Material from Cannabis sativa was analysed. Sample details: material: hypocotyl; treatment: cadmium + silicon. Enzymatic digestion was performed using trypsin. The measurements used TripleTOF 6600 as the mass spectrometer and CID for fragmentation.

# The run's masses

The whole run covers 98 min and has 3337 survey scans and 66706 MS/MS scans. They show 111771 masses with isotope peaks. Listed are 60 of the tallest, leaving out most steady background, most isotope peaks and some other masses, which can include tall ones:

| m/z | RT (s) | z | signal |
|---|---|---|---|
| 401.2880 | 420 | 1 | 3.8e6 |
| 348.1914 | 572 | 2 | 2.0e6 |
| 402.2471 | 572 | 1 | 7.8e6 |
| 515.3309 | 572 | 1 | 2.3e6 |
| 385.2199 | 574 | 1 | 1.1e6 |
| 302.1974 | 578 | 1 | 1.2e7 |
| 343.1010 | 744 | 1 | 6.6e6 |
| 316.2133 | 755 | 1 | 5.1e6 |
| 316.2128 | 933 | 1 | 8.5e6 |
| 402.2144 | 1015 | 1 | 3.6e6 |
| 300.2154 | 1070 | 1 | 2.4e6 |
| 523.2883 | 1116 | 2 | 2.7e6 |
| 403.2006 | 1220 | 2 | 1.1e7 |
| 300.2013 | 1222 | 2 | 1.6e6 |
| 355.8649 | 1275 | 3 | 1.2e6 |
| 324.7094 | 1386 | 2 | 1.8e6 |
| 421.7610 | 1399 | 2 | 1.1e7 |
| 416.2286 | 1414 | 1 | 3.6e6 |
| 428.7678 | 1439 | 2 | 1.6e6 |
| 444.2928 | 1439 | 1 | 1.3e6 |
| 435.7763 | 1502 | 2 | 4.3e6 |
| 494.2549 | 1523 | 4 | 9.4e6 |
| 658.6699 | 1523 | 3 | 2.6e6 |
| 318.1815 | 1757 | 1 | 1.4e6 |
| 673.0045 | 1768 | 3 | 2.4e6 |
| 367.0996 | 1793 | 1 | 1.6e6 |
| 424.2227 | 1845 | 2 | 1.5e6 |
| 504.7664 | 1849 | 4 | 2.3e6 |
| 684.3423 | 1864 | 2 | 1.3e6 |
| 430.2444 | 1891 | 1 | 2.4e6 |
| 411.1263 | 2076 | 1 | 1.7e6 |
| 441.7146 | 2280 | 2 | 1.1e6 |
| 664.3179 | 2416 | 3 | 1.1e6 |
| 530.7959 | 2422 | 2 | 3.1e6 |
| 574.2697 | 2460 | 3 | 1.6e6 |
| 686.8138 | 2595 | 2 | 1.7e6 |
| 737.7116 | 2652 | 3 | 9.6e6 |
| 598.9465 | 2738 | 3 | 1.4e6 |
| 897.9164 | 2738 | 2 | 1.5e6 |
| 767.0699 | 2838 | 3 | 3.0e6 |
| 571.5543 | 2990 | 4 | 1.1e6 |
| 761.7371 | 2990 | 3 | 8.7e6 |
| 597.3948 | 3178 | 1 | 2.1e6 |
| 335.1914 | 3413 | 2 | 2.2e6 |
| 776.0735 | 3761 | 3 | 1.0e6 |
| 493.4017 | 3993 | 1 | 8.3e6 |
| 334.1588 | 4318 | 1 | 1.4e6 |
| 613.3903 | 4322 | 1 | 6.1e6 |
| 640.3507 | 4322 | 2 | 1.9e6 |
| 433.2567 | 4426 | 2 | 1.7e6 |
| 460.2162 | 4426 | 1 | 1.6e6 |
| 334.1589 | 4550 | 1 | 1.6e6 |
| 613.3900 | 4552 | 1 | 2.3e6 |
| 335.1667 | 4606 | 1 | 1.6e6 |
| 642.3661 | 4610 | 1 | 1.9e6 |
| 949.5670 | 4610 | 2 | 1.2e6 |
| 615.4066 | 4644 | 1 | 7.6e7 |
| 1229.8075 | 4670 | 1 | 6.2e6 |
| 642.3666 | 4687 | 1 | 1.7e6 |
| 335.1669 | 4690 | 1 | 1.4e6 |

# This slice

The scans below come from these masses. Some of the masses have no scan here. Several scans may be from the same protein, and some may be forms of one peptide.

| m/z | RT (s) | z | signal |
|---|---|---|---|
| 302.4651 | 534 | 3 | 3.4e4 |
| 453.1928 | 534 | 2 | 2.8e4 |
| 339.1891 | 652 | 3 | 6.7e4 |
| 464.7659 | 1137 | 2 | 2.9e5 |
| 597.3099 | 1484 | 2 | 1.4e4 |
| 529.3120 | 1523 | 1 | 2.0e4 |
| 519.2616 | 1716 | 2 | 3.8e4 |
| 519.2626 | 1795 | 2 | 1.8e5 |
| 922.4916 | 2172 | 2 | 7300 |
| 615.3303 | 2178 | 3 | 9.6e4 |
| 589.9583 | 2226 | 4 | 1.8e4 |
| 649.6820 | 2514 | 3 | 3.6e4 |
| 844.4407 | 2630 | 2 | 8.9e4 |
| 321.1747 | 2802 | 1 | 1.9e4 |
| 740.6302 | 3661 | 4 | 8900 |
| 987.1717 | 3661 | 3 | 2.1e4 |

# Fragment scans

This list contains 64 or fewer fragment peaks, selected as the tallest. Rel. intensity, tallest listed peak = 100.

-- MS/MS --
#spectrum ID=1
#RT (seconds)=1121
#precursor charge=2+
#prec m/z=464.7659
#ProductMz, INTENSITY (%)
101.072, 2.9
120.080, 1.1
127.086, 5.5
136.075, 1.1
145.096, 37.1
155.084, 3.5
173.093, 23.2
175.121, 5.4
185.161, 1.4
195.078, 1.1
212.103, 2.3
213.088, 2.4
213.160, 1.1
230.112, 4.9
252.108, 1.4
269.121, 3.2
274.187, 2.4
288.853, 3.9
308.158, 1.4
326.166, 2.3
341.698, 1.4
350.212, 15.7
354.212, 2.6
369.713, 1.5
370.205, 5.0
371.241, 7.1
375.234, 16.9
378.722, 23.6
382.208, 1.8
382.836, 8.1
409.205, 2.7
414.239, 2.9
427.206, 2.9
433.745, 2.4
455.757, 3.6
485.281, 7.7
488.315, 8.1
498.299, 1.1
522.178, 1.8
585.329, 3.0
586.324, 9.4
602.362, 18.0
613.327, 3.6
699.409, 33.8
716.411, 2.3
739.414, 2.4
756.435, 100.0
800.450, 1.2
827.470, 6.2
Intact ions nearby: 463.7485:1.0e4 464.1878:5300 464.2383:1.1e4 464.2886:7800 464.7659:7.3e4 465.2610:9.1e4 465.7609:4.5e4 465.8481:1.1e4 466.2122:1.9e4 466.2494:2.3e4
Best candidate: TAGPNLTVR, very high, 99%
From: peroxidase (F8388_025831, A0A7J6F9L1)
Fragment assignments: 145.096 is a2; 155.084 is b2-H2O; 173.093 is b2; 175.121 is y1; 212.103 is b3-H2O; 230.112 is b3; 274.187 is y2; 341.698 is y6-NH3²⁺; 350.212 is y6²⁺; 369.713 is y7-H2O²⁺; 370.205 is y7-NH3²⁺; 375.234 is y3; 378.722 is y7²⁺; 382.208 is int GPNL; 414.239 is y8²⁺; 455.757 is p-H2O²⁺; 488.315 is y4; 585.329 is y5-NH3; 602.362 is y5; 699.409 is y6; 739.414 is y7-NH3; 756.435 is y7; 827.470 is y8

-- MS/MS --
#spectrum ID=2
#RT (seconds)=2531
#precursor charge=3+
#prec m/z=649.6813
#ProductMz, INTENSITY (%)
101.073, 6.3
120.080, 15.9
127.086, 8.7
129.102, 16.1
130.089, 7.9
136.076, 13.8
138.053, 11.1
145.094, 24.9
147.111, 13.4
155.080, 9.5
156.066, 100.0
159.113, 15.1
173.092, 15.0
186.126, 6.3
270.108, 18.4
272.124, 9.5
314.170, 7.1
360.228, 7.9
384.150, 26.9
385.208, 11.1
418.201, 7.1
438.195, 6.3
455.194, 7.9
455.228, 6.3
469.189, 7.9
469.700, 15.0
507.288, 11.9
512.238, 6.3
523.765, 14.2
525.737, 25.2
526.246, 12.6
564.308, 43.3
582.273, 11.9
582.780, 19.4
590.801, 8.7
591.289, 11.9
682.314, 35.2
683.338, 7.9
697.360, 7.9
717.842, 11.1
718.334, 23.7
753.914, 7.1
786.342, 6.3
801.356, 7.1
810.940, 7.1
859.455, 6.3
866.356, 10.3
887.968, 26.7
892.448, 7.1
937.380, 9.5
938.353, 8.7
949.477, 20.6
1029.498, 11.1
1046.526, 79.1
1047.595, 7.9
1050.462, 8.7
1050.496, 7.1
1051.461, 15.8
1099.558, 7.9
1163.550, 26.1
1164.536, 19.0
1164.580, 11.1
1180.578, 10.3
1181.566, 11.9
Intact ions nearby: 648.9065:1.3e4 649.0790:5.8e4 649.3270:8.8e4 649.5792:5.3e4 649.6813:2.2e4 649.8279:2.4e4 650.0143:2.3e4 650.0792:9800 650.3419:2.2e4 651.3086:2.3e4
Best candidate: TAGPNLTVRGYELIDEAK, low, 45%; or TAGPNLTVRGYEIIDEAK, low, 45%
From: peroxidase (F8388_025831, A0A7J6F9L1)
Fragment assignments, assuming the first: 129.102 is y1-H2O; 136.076 is Y immonium; 145.094 is a2; 147.111 is y1; 155.080 is b2-H2O; 173.092 is b2; 697.360 is y12²⁺; 753.914 is y13²⁺; 810.940 is y14²⁺; 859.455 is y15²⁺; 887.968 is y16²⁺; 892.448 is b17-NH3²⁺

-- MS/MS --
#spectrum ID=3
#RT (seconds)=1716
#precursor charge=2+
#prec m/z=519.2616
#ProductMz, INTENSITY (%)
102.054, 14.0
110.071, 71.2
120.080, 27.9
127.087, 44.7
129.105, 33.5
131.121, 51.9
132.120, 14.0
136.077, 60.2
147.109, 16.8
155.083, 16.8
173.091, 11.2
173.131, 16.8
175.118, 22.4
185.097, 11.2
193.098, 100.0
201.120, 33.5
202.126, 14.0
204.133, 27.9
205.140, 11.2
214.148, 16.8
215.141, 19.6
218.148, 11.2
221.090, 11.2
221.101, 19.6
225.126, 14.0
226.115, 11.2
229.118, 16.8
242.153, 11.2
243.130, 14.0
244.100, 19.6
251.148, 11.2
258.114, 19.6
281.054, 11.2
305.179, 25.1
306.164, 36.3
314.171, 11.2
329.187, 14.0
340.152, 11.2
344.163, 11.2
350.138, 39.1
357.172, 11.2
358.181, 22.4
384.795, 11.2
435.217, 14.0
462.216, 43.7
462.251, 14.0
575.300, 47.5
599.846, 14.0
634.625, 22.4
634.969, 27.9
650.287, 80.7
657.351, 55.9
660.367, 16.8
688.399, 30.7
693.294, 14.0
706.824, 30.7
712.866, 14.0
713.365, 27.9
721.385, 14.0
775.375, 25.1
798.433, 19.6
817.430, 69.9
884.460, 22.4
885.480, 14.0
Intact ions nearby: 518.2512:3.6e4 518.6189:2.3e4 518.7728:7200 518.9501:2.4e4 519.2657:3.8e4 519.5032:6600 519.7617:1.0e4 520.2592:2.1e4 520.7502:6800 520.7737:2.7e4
Best candidate: GYELIDEAK, low, 50%; or GYEIIDEAK, low, 50%
From: peroxidase (F8388_025831, A0A7J6F9L1)
Fragment assignments, assuming the first: 102.054 is E immonium; 136.077 is Y immonium; 193.098 is a2; 201.120 is y2-NH3; 218.148 is y2; 221.090 is b2; 329.187 is y3-H2O; 350.138 is b3; 462.216 is y4; 575.300 is y5; 688.399 is y6; 817.430 is y7

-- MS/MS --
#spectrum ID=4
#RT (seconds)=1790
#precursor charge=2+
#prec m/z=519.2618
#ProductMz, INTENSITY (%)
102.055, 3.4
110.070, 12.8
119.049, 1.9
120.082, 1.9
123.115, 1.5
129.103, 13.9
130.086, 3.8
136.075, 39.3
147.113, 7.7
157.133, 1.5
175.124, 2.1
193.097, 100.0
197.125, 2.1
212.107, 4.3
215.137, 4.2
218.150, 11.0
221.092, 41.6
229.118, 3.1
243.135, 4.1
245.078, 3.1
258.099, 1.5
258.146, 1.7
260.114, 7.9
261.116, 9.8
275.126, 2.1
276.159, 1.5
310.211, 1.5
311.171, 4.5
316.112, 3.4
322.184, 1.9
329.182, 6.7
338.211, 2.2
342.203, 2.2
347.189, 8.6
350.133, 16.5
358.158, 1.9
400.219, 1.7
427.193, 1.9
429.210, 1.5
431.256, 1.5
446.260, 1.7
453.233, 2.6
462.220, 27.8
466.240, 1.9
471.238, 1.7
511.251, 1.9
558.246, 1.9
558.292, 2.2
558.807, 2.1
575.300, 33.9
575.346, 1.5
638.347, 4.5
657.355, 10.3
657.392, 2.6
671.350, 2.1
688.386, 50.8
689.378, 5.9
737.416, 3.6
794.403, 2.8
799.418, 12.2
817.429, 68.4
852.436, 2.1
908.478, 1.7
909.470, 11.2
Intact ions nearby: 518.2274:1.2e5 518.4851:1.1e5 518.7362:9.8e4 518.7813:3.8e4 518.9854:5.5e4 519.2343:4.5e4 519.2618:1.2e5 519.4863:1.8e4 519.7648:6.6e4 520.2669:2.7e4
Best candidate: GYELIDEAK, low, 50%; or GYEIIDEAK, low, 50%
From: peroxidase (F8388_025831, A0A7J6F9L1)
Fragment assignments, assuming the first: 102.055 is E immonium; 129.103 is y1-H2O; 130.086 is y1-NH3; 136.075 is Y immonium; 147.113 is y1; 193.097 is a2; 215.137 is int EL-CO; 218.150 is y2; 221.092 is b2; 229.118 is int ID; 243.135 is int EL; 245.078 is int DE; 316.112 is int DEA; 329.182 is y3-H2O; 342.203 is int LID; 347.189 is y3; 350.133 is b3; 358.158 is int IDE; 400.219 is y7-H2O²⁺; 462.220 is y4; 558.292 is b5-H2O; 575.300 is y5; 671.350 is y6-NH3; 688.386 is y6; 799.418 is y7-H2O; 817.429 is y7

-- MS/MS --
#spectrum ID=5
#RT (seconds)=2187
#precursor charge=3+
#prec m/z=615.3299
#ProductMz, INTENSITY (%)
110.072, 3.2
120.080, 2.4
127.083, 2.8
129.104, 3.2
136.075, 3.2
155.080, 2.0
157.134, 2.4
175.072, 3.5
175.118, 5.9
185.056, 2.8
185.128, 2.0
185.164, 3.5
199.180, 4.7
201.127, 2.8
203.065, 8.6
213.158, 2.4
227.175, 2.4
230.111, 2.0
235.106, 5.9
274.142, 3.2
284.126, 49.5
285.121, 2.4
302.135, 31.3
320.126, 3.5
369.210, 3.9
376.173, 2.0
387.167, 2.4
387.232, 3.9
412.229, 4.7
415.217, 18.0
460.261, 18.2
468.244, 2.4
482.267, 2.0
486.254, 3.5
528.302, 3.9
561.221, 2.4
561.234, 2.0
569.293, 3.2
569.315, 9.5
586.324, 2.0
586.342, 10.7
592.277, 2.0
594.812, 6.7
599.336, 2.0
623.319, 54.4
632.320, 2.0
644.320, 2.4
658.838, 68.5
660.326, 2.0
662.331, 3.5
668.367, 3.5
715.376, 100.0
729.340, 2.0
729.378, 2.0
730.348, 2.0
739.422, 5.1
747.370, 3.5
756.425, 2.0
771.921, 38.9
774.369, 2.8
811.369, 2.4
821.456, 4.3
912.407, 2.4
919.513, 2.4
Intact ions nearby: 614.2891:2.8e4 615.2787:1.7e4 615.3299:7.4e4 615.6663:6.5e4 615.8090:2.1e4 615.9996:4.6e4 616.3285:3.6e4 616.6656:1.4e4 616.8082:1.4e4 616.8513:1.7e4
Best candidate: DSVILAGGPDYAVPTGRR, very high, 99%
From: peroxidase (F8388_025831, A0A7J6F9L1)
Fragment assignments: 136.075 is Y immonium; 155.080 is int GP; 157.134 is int LA-CO; 175.072 is a2; 175.118 is y1; 185.056 is b2-H2O; 185.128 is int LA; 185.164 is int VI-CO; 199.180 is int IL-CO; 203.065 is b2; 213.158 is int VI; 227.175 is int IL; 235.106 is int YA; 274.142 is a3; 284.126 is b3-H2O; 302.135 is b3; 369.210 is int AVPT; 412.229 is int PTGR; 415.217 is b4; 460.261 is y8²⁺; 528.302 is b5; 569.315 is y5-NH3; 586.342 is y5; 594.812 is y11²⁺; 599.336 is b6; 623.319 is y12²⁺; 658.838 is y13²⁺; 715.376 is y14²⁺; 739.422 is y7-NH3; 771.921 is y15²⁺; 821.456 is y16²⁺; 919.513 is y8

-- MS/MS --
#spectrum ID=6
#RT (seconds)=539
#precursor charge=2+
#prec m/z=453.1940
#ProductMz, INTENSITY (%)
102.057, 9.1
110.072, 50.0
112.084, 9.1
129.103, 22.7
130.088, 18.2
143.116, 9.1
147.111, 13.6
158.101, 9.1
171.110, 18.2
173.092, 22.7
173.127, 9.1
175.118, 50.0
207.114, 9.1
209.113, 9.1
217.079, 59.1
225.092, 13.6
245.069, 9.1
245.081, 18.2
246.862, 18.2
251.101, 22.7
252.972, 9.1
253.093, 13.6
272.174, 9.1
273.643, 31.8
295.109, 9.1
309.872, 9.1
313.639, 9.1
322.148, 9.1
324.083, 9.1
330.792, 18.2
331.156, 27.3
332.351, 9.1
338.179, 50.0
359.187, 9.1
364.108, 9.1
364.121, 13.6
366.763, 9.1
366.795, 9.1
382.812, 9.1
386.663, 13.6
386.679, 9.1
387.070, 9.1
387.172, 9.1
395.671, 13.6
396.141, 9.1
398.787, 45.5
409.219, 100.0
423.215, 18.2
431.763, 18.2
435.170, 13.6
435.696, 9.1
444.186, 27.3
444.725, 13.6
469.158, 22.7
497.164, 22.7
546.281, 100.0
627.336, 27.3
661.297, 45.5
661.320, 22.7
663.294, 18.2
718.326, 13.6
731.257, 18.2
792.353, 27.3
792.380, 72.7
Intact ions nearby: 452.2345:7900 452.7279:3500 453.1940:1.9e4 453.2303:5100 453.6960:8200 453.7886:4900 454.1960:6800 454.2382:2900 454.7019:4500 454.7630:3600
Best candidate: DEDHAYR, very high, 99%
From: Small ribosomal subunit protein eS1 (A0A803PHN5)
Fragment assignments: 110.072 is H immonium; 175.118 is y1; 217.079 is a2; 245.081 is b2; 253.093 is int DH; 273.643 is y4²⁺; 322.148 is y5-H2O²⁺; 331.156 is y5²⁺; 338.179 is y2; 386.679 is y6-H2O²⁺; 395.671 is y6²⁺; 409.219 is y3; 444.186 is p-H2O²⁺; 497.164 is b4; 546.281 is y4; 661.297 is y5; 731.257 is b6

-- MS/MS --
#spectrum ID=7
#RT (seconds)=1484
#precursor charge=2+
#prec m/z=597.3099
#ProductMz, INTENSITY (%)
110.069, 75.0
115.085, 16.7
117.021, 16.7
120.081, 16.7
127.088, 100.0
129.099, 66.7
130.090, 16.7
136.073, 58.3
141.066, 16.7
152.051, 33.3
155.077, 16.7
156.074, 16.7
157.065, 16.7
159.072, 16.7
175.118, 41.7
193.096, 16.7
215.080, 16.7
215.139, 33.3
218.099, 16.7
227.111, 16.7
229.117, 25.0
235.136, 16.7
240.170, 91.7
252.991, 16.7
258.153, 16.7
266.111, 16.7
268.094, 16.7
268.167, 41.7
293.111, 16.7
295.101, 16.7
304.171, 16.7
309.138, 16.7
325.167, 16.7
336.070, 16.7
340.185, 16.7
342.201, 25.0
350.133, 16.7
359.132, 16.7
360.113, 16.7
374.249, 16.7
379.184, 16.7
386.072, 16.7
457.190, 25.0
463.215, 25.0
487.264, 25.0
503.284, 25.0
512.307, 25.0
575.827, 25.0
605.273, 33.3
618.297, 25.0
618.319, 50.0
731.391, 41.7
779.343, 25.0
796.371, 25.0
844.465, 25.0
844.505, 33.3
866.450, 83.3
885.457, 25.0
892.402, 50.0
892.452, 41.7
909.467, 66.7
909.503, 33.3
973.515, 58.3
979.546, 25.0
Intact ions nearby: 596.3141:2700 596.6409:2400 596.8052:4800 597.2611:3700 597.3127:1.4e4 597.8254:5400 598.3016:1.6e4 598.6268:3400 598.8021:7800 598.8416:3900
Best candidate: GYELIDEAKR, low, 50%; or GYEIIDEAKR, low, 50%
From: peroxidase (F8388_025831, A0A7J6F9L1)
Fragment assignments, assuming the first: 136.073 is Y immonium; 175.118 is y1; 193.096 is a2; 342.201 is int LID; 350.133 is b3; 374.249 is y3; 463.215 is b4; 487.264 is y8²⁺; 503.284 is y4; 618.319 is y5; 731.391 is y6; 844.505 is y7; 973.515 is y8

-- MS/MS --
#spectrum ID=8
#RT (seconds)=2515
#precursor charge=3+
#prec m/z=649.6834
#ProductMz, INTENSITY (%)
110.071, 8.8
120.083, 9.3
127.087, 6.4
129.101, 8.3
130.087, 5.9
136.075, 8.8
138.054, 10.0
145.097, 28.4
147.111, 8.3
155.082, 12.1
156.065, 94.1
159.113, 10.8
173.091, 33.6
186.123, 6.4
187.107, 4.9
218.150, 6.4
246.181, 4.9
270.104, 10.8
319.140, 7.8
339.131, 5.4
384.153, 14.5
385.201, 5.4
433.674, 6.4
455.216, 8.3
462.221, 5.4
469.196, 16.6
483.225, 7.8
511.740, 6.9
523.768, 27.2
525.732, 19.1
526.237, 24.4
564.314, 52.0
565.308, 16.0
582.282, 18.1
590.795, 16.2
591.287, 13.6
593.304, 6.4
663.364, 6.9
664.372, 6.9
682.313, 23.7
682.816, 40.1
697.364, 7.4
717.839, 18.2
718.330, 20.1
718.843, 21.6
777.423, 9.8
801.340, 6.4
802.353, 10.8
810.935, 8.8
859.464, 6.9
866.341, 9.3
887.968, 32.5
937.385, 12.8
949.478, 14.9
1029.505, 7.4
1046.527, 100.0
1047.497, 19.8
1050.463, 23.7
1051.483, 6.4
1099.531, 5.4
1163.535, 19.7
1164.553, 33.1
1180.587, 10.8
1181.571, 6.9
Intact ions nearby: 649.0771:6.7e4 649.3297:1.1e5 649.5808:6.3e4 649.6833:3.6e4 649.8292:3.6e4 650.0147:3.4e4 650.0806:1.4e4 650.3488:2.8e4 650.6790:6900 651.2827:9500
Best candidate: TAGPNLTVRGYELIDEAK, low, 45%; or TAGPNLTVRGYEIIDEAK, low, 45%
From: peroxidase (F8388_025831, A0A7J6F9L1)
Fragment assignments, assuming the first: 129.101 is y1-H2O; 130.087 is y1-NH3; 136.075 is Y immonium; 145.097 is a2; 147.111 is y1; 155.082 is b2-H2O; 173.091 is b2; 218.150 is y2; 462.221 is y4; 697.364 is y12²⁺; 810.935 is y14²⁺; 859.464 is y15²⁺; 887.968 is y16²⁺

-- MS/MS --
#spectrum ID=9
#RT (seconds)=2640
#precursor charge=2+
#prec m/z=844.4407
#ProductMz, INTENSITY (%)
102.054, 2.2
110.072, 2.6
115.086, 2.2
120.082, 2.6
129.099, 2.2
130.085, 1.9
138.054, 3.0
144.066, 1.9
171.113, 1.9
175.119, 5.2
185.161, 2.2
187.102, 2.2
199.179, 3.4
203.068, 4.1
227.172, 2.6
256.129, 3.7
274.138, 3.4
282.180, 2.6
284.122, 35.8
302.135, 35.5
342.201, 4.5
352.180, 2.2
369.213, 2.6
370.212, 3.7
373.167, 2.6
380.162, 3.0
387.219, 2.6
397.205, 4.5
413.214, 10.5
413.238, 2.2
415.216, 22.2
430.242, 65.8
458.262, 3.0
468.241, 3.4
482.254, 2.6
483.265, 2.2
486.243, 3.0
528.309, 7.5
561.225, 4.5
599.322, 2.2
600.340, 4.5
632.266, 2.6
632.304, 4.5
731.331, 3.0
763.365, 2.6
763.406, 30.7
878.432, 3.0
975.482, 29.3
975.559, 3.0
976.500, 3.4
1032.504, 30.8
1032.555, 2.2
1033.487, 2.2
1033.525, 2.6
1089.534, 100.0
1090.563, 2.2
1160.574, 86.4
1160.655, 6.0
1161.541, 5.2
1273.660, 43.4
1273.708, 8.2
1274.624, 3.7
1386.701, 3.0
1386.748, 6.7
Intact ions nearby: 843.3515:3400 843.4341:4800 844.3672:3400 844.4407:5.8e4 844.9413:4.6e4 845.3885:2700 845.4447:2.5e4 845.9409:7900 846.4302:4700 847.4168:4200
Against scan 5, the neutral mass is about 156.10 Da lighter. Shared peaks include scan 5's b2, b3, b4, b5 and y1. Moved by the same mass: that scan's y5 to 430.242 (y4 here), y8 to 763.406 (y7 here).
Best candidate: DSVILAGGPDYAVPTGR, very high, 99%
From: peroxidase (F8388_025831, A0A7J6F9L1)
Fragment assignments: 171.113 is int AV; 175.119 is y1; 203.068 is b2; 256.129 is int PTG; 274.138 is a3; 284.122 is b3-H2O; 302.135 is b3; 369.213 is int AVPT; 397.205 is b4-H2O; 413.214 is y4-NH3; 415.216 is b4; 430.242 is y4; 528.309 is b5; 600.340 is y6; 763.406 is y7; 878.432 is y8; 975.482 is y9; 1032.504 is y10; 1089.534 is y11; 1160.574 is y12; 1273.660 is y13; 1386.748 is y14

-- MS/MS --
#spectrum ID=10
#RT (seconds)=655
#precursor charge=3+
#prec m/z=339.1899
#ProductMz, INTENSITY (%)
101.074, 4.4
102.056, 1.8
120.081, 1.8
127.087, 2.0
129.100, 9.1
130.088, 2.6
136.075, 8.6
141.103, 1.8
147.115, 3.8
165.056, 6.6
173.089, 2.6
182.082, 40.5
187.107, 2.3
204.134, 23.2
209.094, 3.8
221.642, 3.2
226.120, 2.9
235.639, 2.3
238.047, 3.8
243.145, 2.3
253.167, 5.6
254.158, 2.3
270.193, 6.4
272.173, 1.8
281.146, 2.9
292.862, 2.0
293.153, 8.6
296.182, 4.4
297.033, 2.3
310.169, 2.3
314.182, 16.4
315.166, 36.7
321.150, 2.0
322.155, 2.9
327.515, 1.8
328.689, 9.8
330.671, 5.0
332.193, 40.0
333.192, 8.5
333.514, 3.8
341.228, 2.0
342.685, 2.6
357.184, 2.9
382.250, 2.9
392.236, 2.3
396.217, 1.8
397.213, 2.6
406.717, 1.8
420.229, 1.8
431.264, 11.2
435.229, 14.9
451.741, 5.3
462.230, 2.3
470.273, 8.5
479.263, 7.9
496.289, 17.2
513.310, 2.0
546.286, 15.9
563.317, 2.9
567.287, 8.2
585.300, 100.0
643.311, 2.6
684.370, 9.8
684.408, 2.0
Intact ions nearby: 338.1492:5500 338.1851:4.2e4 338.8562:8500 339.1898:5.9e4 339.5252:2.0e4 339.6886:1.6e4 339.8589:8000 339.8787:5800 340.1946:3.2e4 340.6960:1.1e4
Best candidate: LRAEDVQGK, very high, 99%
From: Small ribosomal subunit protein eS1 (A0A803PHN5)
Fragment assignments: 102.056 is E immonium; 127.087 is b2-NH3²⁺; 130.088 is y1-NH3; 147.115 is y1; 187.107 is y2-NH3; 204.134 is y2; 235.639 is b4²⁺; 253.167 is b2-NH3; 270.193 is b2; 293.153 is b5²⁺; 314.182 is y3-H2O; 315.166 is y3-NH3; 332.193 is y3; 333.192 is p-H2O³⁺; 333.514 is p-NH3³⁺; 341.228 is b3; 342.685 is b6²⁺; 406.717 is b7²⁺; 431.264 is y4; 435.229 is b8²⁺; 451.741 is y8²⁺; 470.273 is b4; 546.286 is y5; 567.287 is b5-H2O; 585.300 is b5; 684.370 is b6

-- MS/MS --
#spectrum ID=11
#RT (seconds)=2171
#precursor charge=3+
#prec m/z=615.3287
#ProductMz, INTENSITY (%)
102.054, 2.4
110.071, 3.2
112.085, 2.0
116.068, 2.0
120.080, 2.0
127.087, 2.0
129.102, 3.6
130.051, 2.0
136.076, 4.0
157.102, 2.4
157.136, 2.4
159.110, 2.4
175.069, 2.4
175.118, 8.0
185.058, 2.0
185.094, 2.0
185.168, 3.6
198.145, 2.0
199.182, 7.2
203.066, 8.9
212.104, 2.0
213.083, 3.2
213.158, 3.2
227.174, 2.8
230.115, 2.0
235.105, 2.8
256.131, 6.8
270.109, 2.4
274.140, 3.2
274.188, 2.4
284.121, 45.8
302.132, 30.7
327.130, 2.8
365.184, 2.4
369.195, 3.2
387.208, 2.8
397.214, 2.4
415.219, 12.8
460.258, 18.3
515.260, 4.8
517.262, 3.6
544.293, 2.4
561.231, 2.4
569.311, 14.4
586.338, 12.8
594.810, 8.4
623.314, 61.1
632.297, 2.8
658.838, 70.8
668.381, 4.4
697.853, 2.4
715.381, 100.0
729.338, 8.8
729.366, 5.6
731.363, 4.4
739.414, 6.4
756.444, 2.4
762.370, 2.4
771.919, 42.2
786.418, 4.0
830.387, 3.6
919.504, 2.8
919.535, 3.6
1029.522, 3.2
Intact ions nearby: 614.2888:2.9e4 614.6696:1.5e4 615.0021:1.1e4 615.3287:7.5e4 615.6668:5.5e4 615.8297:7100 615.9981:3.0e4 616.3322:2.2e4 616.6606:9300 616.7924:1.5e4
Same precursor as scan 5 and at about the same time. The peaks in common include scan 5's y5, y8, y8²⁺, y11²⁺, y12²⁺, y13²⁺, y14²⁺ and y15²⁺.
Best candidate: DSVILAGGPDYAVPTGRR, very high, 99%
From: peroxidase (F8388_025831, A0A7J6F9L1)
Fragment assignments: 112.085 is R-NH3 immonium; 136.076 is Y immonium; 175.069 is a2; 175.118 is y1; 185.058 is b2-H2O; 199.182 is int IL-CO; 203.066 is b2; 212.104 is int GGP; 213.158 is int VI; 227.174 is int IL; 235.105 is int YA; 270.109 is int GPD; 274.140 is a3; 284.121 is b3-H2O; 302.132 is b3; 327.130 is int GGPD; 397.214 is b4-H2O; 415.219 is b4; 460.258 is y8²⁺; 569.311 is y5-NH3; 586.338 is y5; 594.810 is y11²⁺; 623.314 is y12²⁺; 658.838 is y13²⁺; 668.381 is y6-NH3; 715.381 is y14²⁺; 739.414 is y7-NH3; 756.444 is y7; 771.919 is y15²⁺; 919.504 is y8

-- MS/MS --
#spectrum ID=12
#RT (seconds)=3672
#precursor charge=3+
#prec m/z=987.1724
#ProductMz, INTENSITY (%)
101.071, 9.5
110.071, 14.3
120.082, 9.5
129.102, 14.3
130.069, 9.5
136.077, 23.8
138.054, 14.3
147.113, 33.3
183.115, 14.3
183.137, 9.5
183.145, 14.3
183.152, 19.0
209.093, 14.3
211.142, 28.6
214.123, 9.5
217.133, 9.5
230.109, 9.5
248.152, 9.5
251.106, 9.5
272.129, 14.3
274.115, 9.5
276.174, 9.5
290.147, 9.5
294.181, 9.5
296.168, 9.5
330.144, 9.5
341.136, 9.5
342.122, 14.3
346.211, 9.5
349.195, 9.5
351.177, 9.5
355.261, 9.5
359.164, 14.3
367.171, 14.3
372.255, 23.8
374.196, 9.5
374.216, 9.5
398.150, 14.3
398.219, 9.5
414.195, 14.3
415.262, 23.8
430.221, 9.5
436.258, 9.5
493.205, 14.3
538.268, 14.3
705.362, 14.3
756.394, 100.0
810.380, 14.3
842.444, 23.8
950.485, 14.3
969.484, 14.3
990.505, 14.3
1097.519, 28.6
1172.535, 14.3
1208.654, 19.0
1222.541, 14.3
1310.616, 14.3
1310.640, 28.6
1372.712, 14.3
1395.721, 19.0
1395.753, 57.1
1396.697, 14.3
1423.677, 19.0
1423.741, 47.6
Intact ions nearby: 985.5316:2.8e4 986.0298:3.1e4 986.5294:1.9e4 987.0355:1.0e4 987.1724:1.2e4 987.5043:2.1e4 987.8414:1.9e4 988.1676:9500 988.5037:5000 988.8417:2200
Best candidate: RDGLISNPDEVNLPGPDQSITSAFAAFK, high, 90%
From: peroxidase (F8388_025831, A0A7J6F9L1)
Fragment assignments: 101.071 is Q immonium; 120.082 is F immonium; 129.102 is y1-H2O; 147.113 is y1; 183.115 is y3²⁺; 276.174 is y2-H2O; 294.181 is y2; 436.258 is y4; 756.394 is b7; 842.444 is y8; 950.485 is b9-H2O; 1097.519 is b10; 1310.640 is b12; 1395.721 is a13; 1423.741 is b13

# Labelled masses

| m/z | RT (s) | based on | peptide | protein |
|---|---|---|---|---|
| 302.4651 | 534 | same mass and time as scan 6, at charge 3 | DEDHAYR | Small ribosomal subunit protein eS1 (A0A803PHN5) |
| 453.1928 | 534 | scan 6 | DEDHAYR | Small ribosomal subunit protein eS1 (A0A803PHN5) |
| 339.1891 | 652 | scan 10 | LRAEDVQGK | Small ribosomal subunit protein eS1 (A0A803PHN5) |
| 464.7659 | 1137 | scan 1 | TAGPNLTVR | peroxidase (A0A7J6F9L1) |
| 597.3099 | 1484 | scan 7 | GYELIDEAKR (I or L uncertain) | peroxidase (A0A7J6F9L1) |
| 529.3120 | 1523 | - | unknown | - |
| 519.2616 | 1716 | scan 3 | GYELIDEAK (I or L uncertain) | peroxidase (A0A7J6F9L1) |
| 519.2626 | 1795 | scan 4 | GYELIDEAK (I or L uncertain) | peroxidase (A0A7J6F9L1) |
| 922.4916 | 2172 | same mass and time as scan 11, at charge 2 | DSVILAGGPDYAVPTGRR | peroxidase (A0A7J6F9L1) |
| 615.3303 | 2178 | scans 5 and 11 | DSVILAGGPDYAVPTGRR | peroxidase (A0A7J6F9L1) |
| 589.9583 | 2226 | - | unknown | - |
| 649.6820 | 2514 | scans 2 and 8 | TAGPNLTVRGYELIDEAK (I or L uncertain) | peroxidase (A0A7J6F9L1) |
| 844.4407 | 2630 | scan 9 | DSVILAGGPDYAVPTGR | peroxidase (A0A7J6F9L1) |
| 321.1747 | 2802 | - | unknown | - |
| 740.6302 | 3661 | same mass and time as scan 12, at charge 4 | RDGLISNPDEVNLPGPDQSITSAFAAFK | peroxidase (A0A7J6F9L1) |
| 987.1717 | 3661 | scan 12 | RDGLISNPDEVNLPGPDQSITSAFAAFK | peroxidase (A0A7J6F9L1) |

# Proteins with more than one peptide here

- Scans 1, 2, 3, 4, 5, 7, 8, 9, 11 and 12: 7 peptides of peroxidase (F8388_025831, A0A7J6F9L1). These scans cover residues 19-37 and 59-103 of its 665 residues.
- Scans 6 and 10: 2 peptides of Small ribosomal subunit protein eS1 (A0A803PHN5). These scans cover residues 195-201 and 205-213 of its 427 residues.